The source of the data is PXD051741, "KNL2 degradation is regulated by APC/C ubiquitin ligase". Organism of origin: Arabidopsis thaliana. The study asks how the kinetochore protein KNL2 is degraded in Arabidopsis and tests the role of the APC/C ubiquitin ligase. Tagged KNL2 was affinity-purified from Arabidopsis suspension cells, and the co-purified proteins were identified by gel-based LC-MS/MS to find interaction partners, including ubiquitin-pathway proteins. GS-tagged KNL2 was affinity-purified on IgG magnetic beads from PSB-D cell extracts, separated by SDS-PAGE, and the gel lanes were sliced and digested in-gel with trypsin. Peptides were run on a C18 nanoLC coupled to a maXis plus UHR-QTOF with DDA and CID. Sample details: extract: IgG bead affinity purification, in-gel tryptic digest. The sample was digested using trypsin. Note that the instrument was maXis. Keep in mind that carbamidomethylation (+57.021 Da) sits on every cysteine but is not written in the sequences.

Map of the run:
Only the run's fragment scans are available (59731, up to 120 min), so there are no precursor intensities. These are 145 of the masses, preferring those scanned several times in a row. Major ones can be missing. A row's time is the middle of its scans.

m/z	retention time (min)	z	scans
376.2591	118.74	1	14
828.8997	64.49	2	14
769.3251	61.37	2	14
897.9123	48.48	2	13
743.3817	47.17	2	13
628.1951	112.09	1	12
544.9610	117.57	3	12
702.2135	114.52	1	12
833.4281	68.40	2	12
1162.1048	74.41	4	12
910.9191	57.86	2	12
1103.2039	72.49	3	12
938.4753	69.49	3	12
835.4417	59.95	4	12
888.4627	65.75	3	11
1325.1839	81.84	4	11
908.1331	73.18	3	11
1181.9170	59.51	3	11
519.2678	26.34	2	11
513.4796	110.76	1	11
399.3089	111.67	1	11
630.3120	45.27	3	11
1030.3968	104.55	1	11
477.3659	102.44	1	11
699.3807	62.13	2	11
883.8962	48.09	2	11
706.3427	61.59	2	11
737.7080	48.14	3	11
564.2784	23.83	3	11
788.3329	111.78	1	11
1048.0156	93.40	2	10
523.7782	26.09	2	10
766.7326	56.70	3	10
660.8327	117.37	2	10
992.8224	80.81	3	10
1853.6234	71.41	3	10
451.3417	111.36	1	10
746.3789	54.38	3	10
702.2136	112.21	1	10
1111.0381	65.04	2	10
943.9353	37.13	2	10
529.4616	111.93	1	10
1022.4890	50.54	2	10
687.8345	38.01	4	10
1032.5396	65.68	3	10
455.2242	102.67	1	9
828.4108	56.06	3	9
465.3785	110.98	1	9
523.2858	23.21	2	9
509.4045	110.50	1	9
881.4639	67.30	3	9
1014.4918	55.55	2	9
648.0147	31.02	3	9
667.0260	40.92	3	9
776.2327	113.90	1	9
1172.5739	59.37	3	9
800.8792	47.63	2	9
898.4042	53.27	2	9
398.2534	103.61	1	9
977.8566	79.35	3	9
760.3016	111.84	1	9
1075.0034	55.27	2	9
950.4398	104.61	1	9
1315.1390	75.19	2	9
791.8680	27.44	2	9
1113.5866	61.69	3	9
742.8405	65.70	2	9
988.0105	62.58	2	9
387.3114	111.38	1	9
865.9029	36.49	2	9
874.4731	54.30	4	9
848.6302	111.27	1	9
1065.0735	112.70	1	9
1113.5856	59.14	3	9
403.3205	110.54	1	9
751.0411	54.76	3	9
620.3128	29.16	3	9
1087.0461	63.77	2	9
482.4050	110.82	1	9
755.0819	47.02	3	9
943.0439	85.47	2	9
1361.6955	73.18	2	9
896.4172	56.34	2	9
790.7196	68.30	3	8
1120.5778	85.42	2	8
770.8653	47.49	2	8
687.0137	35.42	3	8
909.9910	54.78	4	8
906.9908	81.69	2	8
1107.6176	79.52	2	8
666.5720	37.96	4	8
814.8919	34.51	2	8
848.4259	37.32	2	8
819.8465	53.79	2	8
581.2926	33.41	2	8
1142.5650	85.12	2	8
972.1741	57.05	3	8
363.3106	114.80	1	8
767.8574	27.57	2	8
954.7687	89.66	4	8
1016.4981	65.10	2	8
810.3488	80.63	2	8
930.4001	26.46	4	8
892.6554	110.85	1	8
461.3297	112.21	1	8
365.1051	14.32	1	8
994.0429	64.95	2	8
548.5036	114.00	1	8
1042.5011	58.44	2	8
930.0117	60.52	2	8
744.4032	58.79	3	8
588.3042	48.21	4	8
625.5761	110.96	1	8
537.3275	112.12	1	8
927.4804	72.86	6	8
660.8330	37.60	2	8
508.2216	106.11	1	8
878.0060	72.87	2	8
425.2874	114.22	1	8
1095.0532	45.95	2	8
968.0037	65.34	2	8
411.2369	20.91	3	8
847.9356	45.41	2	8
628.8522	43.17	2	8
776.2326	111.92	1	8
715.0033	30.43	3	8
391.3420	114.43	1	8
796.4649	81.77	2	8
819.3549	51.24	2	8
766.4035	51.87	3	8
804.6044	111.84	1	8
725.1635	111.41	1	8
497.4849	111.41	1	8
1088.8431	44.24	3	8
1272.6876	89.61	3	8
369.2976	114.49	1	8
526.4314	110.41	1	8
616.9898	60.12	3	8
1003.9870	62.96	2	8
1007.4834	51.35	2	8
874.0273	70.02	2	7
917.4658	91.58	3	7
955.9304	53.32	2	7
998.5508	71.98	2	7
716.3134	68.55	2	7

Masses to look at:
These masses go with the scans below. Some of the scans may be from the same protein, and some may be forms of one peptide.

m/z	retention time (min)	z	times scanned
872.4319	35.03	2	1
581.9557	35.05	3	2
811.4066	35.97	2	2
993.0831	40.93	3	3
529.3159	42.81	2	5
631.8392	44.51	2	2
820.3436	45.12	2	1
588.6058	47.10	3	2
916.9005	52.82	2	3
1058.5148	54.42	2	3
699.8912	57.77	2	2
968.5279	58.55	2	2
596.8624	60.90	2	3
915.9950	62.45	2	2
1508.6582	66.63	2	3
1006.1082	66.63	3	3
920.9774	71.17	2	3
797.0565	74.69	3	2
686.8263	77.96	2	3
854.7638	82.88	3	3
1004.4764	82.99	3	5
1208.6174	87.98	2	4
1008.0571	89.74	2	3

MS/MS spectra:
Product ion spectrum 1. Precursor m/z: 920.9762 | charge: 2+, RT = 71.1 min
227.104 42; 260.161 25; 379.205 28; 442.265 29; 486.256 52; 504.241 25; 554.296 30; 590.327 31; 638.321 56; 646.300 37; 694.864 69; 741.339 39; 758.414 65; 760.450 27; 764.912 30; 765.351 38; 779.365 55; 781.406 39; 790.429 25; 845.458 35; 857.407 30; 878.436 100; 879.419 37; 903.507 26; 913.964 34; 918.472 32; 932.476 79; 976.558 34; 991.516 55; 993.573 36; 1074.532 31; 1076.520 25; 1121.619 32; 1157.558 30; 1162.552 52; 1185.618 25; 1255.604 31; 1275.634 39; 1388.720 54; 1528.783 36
Putative IDs:
#1 SVDLHPTEPWILASLY (confidence 0.65)
Protein: Coatomer subunit beta'-2 (At1g52360, Q9C827) (or a close relative), if the peptide is right
What each peak is:
638.321  b11++
694.864  b12++
879.419  b8
1162.552  b10
1275.634  b11
1388.720  b12
1528.783  b14-H2O

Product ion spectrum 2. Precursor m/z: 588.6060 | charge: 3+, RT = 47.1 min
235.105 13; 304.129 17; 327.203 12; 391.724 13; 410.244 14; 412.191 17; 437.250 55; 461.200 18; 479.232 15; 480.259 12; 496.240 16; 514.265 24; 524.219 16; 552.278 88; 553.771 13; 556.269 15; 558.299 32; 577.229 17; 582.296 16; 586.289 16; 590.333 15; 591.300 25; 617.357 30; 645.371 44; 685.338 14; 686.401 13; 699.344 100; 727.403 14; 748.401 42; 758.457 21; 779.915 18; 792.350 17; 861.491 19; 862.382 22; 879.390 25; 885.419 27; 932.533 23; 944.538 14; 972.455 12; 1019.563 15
Putative IDs:
#1 KSPSNYDSWFDYVR (confidence 0.90)
Protein: Crooked neck-like protein 1 (C24_LOCUS24183, A0A5S9YB62)
What each peak is:
437.250  y3
514.265  b5
552.278  y4
577.229  int. PSNYD
699.344  y5
792.350  b7
879.390  b8
885.419  y6
972.455  y7

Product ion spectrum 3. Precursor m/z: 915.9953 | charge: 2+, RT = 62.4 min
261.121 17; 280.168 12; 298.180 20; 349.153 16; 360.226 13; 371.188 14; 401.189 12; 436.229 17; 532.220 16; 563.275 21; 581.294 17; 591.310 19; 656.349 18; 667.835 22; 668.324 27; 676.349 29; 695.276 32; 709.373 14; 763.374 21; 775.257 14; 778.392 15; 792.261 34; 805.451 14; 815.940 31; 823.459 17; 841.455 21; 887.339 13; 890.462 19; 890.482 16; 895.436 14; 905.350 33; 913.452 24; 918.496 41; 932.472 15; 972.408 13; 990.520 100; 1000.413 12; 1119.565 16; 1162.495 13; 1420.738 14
Putative IDs:
#1 ISPLSTLEPSFDALNVK (confidence 0.90)
Protein: Condensin complex subunit 2 (CAPH, Q564K3)
What each peak is:
280.168  b3-H2O
298.180  b3
360.226  y3
815.940  y15++
823.459  b8-H2O
841.455  b8
990.520  y9
1119.565  y10
1420.738  y13

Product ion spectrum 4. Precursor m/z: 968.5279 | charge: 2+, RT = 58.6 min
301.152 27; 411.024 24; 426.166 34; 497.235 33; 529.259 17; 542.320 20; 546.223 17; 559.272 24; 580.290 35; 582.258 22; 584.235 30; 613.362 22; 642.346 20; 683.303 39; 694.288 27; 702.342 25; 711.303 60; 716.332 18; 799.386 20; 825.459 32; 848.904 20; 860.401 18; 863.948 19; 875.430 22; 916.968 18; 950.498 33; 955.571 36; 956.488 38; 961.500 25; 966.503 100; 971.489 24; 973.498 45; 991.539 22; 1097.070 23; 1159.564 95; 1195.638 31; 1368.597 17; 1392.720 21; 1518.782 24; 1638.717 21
Putative IDs:
#1 ASQLEIVELQHLLEASR (confidence 0.90)
Protein: Paramyosin (PUF2, Q8LPK7)
What each peak is:
529.259  b5
642.346  b6
825.459  y7
966.503  b9-NH3
1195.638  y10

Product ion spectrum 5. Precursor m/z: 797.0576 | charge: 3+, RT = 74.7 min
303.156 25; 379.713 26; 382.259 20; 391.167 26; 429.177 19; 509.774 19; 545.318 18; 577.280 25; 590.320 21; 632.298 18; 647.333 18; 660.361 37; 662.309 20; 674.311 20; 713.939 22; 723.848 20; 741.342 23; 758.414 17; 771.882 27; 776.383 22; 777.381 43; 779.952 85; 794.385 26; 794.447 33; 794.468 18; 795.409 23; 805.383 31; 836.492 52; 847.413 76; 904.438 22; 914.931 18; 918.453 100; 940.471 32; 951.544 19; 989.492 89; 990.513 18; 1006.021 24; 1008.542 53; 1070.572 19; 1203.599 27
Putative IDs:
#1 IANENVEGLMTDIAAAEEEITR (confidence 0.90)
Protein: Paramyosin (PUF2, Q8LPK7)
What each peak is:
647.333  y5
776.383  y6
847.413  y7
918.453  y8
940.471  b9
989.492  y9

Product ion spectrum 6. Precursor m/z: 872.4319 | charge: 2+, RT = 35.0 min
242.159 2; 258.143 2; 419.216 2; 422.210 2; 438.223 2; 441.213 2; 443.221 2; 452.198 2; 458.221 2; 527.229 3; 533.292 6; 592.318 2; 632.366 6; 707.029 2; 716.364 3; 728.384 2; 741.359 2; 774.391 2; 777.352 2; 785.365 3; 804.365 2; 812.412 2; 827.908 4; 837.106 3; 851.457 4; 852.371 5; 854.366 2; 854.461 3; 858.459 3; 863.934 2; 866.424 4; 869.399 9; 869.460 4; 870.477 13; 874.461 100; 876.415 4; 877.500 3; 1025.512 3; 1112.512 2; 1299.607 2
Putative IDs:
#1 AEIENSSHMLVSGIEK (confidence 0.60)
Protein: Paramyosin (PUF2, Q8LPK7), if the peptide is right
What each peak is:
258.143  y2-H2O
443.221  b4
533.292  y5
632.366  y6
827.908  y15-H2O++
858.459  y8-H2O
863.934  prec-NH3++
1112.512  b10

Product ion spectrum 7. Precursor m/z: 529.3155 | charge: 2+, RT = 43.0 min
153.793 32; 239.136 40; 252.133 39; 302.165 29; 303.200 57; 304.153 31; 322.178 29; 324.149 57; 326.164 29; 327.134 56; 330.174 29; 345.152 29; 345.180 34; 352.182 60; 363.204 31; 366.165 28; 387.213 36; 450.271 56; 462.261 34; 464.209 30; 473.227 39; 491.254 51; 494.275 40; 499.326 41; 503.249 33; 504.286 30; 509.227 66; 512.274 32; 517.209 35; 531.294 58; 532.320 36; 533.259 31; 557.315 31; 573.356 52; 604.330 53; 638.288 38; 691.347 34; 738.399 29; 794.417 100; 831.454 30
Putative IDs: no peptide assigned

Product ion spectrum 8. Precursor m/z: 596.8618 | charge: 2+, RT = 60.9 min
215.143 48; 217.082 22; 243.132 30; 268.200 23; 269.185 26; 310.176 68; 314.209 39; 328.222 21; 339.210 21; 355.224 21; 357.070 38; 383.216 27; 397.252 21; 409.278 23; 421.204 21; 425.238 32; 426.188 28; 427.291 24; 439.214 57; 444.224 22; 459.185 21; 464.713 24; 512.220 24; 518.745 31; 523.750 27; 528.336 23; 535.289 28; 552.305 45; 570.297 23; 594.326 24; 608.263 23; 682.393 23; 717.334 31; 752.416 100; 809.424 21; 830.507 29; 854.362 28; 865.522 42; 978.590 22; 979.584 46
Putative IDs:
#1 TLLLSLIEYK (confidence 0.99)
Protein: Coatomer subunit beta'-2 (At1g52360, Q9C827) (or a close relative)
What each peak is:
215.143  b2
310.176  y2
314.209  int. LLS
328.222  b3
421.204  y3-H2O
427.291  int. LLLS
439.214  y3
528.336  b5
552.305  y4
752.416  y6
978.590  y8

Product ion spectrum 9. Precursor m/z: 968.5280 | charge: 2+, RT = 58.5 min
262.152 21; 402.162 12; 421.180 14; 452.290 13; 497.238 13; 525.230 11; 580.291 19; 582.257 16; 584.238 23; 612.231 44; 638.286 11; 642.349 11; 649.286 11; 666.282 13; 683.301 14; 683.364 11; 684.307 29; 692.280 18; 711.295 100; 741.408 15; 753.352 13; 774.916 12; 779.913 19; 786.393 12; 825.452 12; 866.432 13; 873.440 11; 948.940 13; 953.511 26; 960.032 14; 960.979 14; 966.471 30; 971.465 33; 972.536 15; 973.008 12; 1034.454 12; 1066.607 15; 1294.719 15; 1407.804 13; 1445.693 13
Putative IDs:
#1 ASQLEIVELQHLLEASR (confidence 0.90)
Protein: Paramyosin (PUF2, Q8LPK7)
What each peak is:
262.152  y2
642.349  b6
1066.607  y9
1294.719  y11
1407.804  y12

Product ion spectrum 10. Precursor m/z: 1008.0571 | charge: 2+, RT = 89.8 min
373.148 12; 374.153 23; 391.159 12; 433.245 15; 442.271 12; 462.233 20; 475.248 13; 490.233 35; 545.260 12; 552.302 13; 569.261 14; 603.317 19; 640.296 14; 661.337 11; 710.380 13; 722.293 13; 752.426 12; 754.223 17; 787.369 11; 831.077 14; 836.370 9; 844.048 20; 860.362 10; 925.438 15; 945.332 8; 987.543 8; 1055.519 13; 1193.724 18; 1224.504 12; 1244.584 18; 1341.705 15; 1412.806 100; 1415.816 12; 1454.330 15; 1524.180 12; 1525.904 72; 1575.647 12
Putative IDs:
#1 EFNVIGYTLLLSLIEYK (confidence 0.90)
Protein: Coatomer subunit beta'-2 (At1g52360, Q9C827) (or a close relative)
What each peak is:
373.148  b3-H2O
391.159  b3
433.245  int. VIGY
490.233  b4
552.302  y4
603.317  b5
752.426  y6
1412.806  y12
1525.904  y13

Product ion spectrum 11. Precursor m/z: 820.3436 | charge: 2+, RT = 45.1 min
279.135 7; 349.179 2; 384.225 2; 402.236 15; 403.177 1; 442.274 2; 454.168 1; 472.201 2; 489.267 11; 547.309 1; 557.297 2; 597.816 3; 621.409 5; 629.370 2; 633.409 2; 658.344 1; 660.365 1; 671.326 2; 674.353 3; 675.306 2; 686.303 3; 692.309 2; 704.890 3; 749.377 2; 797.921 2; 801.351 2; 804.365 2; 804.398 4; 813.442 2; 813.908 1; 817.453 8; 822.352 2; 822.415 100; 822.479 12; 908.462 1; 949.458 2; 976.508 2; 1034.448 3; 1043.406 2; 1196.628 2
Putative IDs: no reliable match

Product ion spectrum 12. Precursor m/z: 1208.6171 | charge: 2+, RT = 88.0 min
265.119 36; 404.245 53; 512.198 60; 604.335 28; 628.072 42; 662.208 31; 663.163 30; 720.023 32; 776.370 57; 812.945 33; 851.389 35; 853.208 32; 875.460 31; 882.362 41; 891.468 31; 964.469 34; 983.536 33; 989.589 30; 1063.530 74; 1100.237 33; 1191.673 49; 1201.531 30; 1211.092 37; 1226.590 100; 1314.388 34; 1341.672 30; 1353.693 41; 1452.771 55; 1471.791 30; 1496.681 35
Putative IDs:
#1 YAMDLSGLLLLYSSLGDAEGVTK (confidence 0.90)
Protein: Coatomer subunit beta'-2 (At1g52360, Q9C827)
What each peak is:
404.245  y4
604.335  y6
776.370  y8
851.389  b8
964.469  b9
1063.530  y11
1226.590  y12
1353.693  b12
1452.771  y14

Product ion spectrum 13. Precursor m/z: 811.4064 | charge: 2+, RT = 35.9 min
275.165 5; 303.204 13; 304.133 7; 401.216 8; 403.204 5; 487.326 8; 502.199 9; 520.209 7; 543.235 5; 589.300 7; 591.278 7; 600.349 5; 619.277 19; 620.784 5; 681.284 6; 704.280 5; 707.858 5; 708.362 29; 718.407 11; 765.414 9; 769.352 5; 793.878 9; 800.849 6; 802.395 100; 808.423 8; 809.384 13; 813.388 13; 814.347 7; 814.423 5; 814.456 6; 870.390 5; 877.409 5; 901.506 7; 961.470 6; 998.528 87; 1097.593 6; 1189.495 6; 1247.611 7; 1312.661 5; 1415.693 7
Putative IDs:
#1 QYGDKEGIEDAIVGK (confidence 0.60)
Protein: Crooked neck-like protein 1 (C24_LOCUS24183, A0A5S9YB62), if the peptide is right
What each peak is:
303.204  y3
487.326  y5
704.280  b6-NH3
802.395  prec-H2O++
901.506  y9
1189.495  b11-NH3
1312.661  y13-H2O

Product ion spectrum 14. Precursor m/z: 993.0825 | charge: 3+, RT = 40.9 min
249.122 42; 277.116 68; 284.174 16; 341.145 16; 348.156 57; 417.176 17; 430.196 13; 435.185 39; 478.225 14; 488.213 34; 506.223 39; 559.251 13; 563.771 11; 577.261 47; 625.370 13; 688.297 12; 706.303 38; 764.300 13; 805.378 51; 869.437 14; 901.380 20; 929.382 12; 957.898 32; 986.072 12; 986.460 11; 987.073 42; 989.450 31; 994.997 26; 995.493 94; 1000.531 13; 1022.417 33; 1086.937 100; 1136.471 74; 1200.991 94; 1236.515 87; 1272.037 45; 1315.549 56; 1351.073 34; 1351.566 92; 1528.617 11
Putative IDs:
#1 FEASAAEVEEGENEDEDQEEDVIEHK (confidence 0.99)
Protein: Crooked neck-like protein 1 (C24_LOCUS24183, A0A5S9YB62)
What each peak is:
249.122  a2
277.116  b2
284.174  y2
348.156  b3
417.176  b4-H2O
435.185  b4
488.213  b5-H2O
506.223  b5
559.251  b6-H2O
563.771  y9++
577.261  b6
625.370  y5
688.297  b7-H2O
706.303  b7
805.378  b8
869.437  y7
929.382  y15++
957.898  y16++
987.073  prec-H2O+++
1022.417  y17++
1086.937  y18++
1136.471  y19++
1200.991  y20++
1236.515  y21++
1272.037  y22++
1315.549  y23++
1351.073  y24++
1351.566  y24++ isotope

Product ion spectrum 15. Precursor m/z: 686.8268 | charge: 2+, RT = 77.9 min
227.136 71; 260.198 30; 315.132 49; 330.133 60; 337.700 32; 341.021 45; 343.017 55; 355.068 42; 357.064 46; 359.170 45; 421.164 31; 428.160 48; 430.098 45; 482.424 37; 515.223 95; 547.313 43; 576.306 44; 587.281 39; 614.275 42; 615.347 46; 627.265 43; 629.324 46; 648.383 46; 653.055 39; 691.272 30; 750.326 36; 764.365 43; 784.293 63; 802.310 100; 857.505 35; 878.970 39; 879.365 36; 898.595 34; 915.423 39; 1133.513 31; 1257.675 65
Putative IDs: not identified

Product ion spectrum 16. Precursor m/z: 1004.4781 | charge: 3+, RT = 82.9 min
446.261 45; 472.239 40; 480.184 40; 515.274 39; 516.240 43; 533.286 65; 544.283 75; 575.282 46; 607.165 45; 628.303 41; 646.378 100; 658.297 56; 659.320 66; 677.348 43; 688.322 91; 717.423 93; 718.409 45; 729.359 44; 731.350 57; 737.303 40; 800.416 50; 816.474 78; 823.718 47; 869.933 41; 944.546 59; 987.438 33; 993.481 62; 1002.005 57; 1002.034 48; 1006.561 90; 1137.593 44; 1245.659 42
Putative IDs:
#1 AAESLADPEEYSNLFEDWQVALSVEAK (confidence 0.90)
Protein: Coatomer subunit beta'-2 (At1g52360, Q9C827)
What each peak is:
446.261  y4
472.239  b5
515.274  y5-H2O
533.286  y5
646.378  y6
658.297  b7
717.423  y7
816.474  y8
944.546  y9
1245.659  y11

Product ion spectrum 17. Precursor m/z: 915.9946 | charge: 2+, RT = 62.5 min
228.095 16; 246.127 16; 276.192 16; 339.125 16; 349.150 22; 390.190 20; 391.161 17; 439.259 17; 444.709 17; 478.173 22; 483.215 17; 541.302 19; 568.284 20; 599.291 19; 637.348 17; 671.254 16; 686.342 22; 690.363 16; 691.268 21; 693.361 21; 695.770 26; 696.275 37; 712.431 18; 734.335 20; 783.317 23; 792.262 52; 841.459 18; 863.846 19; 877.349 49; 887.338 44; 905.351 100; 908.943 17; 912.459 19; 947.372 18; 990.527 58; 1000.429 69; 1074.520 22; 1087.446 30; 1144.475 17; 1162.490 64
Putative IDs:
#1 ISPLSTLEPSFDALNVK (confidence 0.60)
Protein: Condensin complex subunit 2 (CAPH, Q564K3), if the peptide is right
What each peak is:
712.431  b7
841.459  b8
990.527  y9

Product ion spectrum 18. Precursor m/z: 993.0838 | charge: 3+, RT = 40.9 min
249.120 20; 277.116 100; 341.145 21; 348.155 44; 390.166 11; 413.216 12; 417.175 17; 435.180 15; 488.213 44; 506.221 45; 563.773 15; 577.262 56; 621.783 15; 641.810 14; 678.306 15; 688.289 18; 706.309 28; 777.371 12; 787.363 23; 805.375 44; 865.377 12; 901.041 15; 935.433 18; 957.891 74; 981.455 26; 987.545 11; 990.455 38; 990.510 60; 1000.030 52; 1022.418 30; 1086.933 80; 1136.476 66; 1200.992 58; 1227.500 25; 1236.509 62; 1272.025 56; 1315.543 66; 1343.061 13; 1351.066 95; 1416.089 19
Same precursor as scan 14 and at about the same time. Recurring here: that scan's y17++, y18++, y19++, y20++, y21++, y22++, y23++ and y24++.
Putative IDs:
#1 FEASAAEVEEGENEDEDQEEDVIEHK (confidence 0.90)
Protein: Crooked neck-like protein 1 (C24_LOCUS24183, A0A5S9YB62)
What each peak is:
249.120  a2
277.116  b2
348.155  b3
413.216  y3
417.175  b4-H2O
435.180  b4
488.213  b5-H2O
506.221  b5
563.773  y9++
577.262  b6
678.306  a7
688.289  b7-H2O
706.309  b7
787.363  b8-H2O
805.375  b8
901.041  y24+++
957.891  y16++
981.455  y8-NH3
1022.418  y17++
1086.933  y18++
1136.476  y19++
1200.992  y20++
1227.500  y21-H2O++
1236.509  y21++
1272.025  y22++
1315.543  y23++
1351.066  y24++
1416.089  b25++

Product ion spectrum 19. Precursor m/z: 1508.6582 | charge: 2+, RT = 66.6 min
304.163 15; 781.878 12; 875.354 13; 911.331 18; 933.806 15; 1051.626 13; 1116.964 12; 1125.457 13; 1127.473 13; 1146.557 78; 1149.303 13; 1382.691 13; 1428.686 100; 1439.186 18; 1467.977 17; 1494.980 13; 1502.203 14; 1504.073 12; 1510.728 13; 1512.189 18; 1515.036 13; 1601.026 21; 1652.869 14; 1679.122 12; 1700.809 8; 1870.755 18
Putative IDs:
#1 EDGSTEYEEYIDYLYPEESQTTNLK (confidence 0.60)
Protein: Crooked neck-like protein 1 (C24_LOCUS24183, A0A5S9YB62), if the peptide is right
What each peak is:
911.331  b8
1146.557  y10
1700.809  y14
1870.755  b15

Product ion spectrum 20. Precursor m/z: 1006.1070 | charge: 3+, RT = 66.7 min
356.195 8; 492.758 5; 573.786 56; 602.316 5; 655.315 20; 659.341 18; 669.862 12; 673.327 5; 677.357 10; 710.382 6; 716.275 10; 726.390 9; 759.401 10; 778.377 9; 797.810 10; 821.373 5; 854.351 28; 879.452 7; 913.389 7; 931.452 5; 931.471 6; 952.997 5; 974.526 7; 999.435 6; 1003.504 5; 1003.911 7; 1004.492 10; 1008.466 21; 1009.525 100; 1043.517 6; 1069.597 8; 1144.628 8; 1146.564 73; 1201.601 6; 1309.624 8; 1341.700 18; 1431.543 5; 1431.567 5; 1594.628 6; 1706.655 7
Putative IDs:
#1 EDGSTEYEEYIDYLYPEESQTTNLK (confidence 0.60)
Protein: Crooked neck-like protein 1 (C24_LOCUS24183, A0A5S9YB62), if the peptide is right
What each peak is:
573.786  y10++
655.315  y11++
1146.564  y10
1309.624  y11
1431.543  b12

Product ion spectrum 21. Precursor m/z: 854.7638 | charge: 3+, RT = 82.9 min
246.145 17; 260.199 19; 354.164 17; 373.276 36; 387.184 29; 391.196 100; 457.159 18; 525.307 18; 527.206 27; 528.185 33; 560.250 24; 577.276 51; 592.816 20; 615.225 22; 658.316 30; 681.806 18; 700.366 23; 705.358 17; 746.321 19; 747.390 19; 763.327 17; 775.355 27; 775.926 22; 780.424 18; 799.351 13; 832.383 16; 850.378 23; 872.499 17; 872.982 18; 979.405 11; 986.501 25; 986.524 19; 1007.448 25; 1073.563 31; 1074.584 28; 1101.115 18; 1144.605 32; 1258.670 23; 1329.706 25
Putative IDs:
#1 NLYWADSGDLVAIASDTSFYILK (confidence 0.90)
Protein: Coatomer subunit beta'-2 (At1g52360, Q9C827) (or a close relative)
What each peak is:
260.199  y2
373.276  y3
391.196  b3
560.250  b4-NH3
577.276  b4
746.321  b6-NH3
763.327  b6
832.383  b7-H2O
850.378  b7
986.524  y8
1073.563  y9
1144.605  y10

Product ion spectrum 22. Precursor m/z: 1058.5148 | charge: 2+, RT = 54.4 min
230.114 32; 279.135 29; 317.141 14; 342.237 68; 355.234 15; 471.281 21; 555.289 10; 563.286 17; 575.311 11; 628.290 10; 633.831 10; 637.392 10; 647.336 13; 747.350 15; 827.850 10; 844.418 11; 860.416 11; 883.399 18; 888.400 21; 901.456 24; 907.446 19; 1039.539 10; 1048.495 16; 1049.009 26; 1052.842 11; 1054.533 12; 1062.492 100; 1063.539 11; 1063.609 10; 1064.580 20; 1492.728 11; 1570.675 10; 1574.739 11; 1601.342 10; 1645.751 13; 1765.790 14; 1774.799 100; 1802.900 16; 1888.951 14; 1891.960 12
Putative IDs:
#1 RIESGQESANEMELAEPLL (confidence 0.60)
Protein: Paramyosin (PUF2, Q8LPK7), if the peptide is right
What each peak is:
342.237  y3
471.281  y4
637.392  y6-H2O
1574.739  b14
1645.751  b15
1774.799  b16

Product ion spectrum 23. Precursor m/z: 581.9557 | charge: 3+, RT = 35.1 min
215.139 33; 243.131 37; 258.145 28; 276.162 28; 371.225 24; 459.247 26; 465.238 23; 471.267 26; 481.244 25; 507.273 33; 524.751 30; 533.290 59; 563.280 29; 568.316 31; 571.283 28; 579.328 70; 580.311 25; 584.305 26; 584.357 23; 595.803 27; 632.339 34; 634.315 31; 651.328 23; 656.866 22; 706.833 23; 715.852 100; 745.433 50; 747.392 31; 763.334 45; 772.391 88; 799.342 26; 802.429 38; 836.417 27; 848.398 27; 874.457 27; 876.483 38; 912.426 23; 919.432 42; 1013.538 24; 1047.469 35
Putative IDs:
#1 AEIENSSHMLVSGIEK (confidence 0.90)
Protein: Paramyosin (PUF2, Q8LPK7)
What each peak is:
258.145  y2-H2O
371.225  y3-H2O
507.273  y9++
533.290  y5
651.328  y12++
706.833  y13-H2O++
715.852  y13++
745.433  y7
772.391  y14++
876.483  y8
1013.538  y9

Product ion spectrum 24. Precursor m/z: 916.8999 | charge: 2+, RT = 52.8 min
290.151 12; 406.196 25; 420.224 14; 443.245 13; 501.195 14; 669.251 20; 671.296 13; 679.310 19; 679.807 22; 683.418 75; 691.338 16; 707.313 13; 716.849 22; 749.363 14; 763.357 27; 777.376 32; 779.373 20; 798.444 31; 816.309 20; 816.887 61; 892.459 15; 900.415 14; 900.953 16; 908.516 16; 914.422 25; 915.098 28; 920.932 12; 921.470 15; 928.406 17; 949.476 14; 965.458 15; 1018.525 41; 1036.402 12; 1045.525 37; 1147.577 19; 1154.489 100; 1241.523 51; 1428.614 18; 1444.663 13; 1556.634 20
Putative IDs:
#1 YLEWSPENCYAWSK (confidence 0.90)
Protein: Crooked neck-like protein 1 (C24_LOCUS24183, A0A5S9YB62)
What each peak is:
406.196  b3
420.224  y3
679.310  b5
928.406  y7
1154.489  y9
1241.523  y10
1556.634  y12

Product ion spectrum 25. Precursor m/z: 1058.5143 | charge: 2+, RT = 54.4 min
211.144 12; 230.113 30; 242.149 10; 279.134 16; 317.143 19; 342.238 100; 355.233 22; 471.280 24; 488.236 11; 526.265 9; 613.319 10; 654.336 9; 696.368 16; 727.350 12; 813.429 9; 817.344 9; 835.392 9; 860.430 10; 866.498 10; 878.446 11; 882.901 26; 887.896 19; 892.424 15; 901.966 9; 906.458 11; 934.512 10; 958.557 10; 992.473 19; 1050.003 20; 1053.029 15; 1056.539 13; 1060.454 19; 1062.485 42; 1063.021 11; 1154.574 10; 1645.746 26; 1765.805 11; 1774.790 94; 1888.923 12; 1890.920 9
Putative IDs:
#1 RIESGQESANEMELAEPLL (confidence 0.60)
Protein: Paramyosin (PUF2, Q8LPK7), if the peptide is right
What each peak is:
342.238  y3
471.280  y4
526.265  b5-NH3
887.896  b16++
1050.003  prec-NH3++
1645.746  b15
1774.790  b16

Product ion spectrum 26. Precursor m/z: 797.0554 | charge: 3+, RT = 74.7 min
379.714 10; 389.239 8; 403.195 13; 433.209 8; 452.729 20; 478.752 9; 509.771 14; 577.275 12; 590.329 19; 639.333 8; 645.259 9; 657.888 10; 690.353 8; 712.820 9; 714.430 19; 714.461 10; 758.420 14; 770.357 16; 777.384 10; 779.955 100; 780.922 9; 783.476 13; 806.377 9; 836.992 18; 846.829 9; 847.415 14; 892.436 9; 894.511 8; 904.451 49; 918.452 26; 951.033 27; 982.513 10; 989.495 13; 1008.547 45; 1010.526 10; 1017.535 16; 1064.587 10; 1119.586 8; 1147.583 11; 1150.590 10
The same precursor as scan 5 and at about the same time. Recurring here: that scan's y7, y8 and y9.
Putative IDs:
#1 IANENVEGLMTDIAAAEEEITR (confidence 0.60)
Protein: Paramyosin (PUF2, Q8LPK7), if the peptide is right
What each peak is:
770.357  b7
847.415  y7
918.452  y8
989.495  y9

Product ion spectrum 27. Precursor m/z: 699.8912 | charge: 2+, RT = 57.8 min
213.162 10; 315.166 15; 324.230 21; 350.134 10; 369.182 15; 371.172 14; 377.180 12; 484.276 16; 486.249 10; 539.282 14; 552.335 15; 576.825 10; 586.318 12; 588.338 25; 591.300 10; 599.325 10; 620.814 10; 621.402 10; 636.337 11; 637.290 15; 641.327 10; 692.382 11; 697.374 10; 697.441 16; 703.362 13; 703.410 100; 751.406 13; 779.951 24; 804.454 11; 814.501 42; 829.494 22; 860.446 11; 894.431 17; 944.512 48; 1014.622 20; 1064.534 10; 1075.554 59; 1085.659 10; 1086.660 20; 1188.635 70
Putative IDs:
#1 PLLMDQLNLVSR (confidence 0.85)
Protein: Paramyosin (PUF2, Q8LPK7)
What each peak is:
324.230  b3
586.318  y10-NH3++
588.338  y5
829.494  y7
944.512  y8
1075.554  y9
1188.635  y10

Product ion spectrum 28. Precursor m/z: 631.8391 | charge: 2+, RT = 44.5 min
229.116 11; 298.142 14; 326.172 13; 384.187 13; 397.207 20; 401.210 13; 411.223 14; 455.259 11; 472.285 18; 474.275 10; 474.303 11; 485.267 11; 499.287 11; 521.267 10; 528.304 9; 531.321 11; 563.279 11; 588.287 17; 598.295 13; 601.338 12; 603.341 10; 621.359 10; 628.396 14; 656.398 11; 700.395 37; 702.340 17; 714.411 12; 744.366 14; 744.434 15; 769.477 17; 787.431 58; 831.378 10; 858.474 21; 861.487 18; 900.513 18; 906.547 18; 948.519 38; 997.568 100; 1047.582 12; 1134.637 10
Putative IDs:
#1 NTVSFLEPSIR (confidence 0.98)
Protein: Homeobox-leucine zipper protein HDG9 (HDG9, Q9FFI0)
What each peak is:
298.142  b3-NH3
384.187  b4-H2O
455.259  y4-NH3
472.285  y4
601.338  y5
714.411  y6
861.487  y7
948.519  y8
1047.582  y9

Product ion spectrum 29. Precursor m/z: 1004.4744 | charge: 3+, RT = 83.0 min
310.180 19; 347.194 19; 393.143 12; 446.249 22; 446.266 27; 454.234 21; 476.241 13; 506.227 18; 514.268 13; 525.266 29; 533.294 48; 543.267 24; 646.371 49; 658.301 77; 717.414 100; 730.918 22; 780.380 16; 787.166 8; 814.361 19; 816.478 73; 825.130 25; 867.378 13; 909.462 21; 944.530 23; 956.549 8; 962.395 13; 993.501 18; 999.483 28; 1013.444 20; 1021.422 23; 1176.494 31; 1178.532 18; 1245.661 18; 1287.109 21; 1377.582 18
Same precursor as scan 16 and at about the same time. Shared peaks include scan 16's b7, y4, y5, y6, y7, y8, y9 and y11.
Putative IDs:
#1 AAESLADPEEYSNLFEDWQVALSVEAK (confidence 0.99)
Protein: Coatomer subunit beta'-2 (At1g52360, Q9C827)
What each peak is:
347.194  y3
446.266  y4
454.234  b5-H2O
525.266  b6-H2O
533.294  y5
543.267  b6
646.371  y6
658.301  b7
717.414  y7
816.478  y8
909.462  y16-H2O++
944.530  y9
1013.444  b10
1176.494  b11
1245.661  y11
1377.582  b13

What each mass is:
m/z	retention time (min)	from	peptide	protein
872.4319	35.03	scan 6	AEIENSSHMLVSGIEK (uncertain)	PUF2, if the peptide is right
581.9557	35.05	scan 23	AEIENSSHMLVSGIEK	PUF2
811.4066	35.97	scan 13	QYGDKEGIEDAIVGK (uncertain)	Crooked neck-like protein 1 (A0A5S9YB62), if the peptide is right
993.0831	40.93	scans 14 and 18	FEASAAEVEEGENEDEDQEEDVIEHK	Crooked neck-like protein 1 (A0A5S9YB62)
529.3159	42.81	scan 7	unknown	-
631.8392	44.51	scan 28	NTVSFLEPSIR	HDG9
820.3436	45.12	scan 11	unknown	-
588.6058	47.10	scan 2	KSPSNYDSWFDYVR	Crooked neck-like protein 1 (A0A5S9YB62)
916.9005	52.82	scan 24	YLEWSPENCYAWSK	Crooked neck-like protein 1 (A0A5S9YB62)
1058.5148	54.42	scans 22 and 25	RIESGQESANEMELAEPLL (uncertain)	PUF2, if the peptide is right
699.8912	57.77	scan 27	PLLMDQLNLVSR	PUF2
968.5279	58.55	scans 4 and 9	ASQLEIVELQHLLEASR	PUF2
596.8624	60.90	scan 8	TLLLSLIEYK	At1g52360 (or a close relative)
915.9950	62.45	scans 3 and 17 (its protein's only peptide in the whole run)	ISPLSTLEPSFDALNVK	CAPH (rests on one peptide)
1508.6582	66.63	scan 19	EDGSTEYEEYIDYLYPEESQTTNLK (uncertain)	Crooked neck-like protein 1 (A0A5S9YB62), if the peptide is right
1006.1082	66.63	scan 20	EDGSTEYEEYIDYLYPEESQTTNLK (uncertain)	Crooked neck-like protein 1 (A0A5S9YB62), if the peptide is right
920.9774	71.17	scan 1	SVDLHPTEPWILASLY (uncertain)	At1g52360 (or a close relative), if the peptide is right
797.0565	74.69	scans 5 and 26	IANENVEGLMTDIAAAEEEITR	PUF2
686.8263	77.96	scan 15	unknown	-
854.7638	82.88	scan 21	NLYWADSGDLVAIASDTSFYILK	At1g52360 (or a close relative)
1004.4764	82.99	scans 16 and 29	AAESLADPEEYSNLFEDWQVALSVEAK	At1g52360
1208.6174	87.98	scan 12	YAMDLSGLLLLYSSLGDAEGVTK	At1g52360
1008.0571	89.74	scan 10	EFNVIGYTLLLSLIEYK	At1g52360 (or a close relative)

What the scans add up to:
- Scans 2, 14, 18 and 24: 3 peptides of Crooked neck-like protein 1 (C24_LOCUS24183, A0A5S9YB62). These scans cover residues 336-349, 482-495 and 568-593 of its 705 residues. Scans 13, 19 and 20 may belong here too.
- Scans 4, 5, 9, 23 and 27: 4 peptides of Paramyosin (PUF2, Q8LPK7). These scans cover residues 126-141, 292-303, 470-486 and 519-540 of its 678 residues. Scans 6, 22, 25 and 26 may belong here too.
- Scans 8, 10, 12, 16, 21 and 29: 5 peptides of Coatomer subunit beta'-2 (At1g52360, Q9C827). These scans cover residues 468-490, 580-596, 693-715 and 785-811 of its 926 residues. 3 of the peptides could also come from a close relative. Scan 1 may belong here too.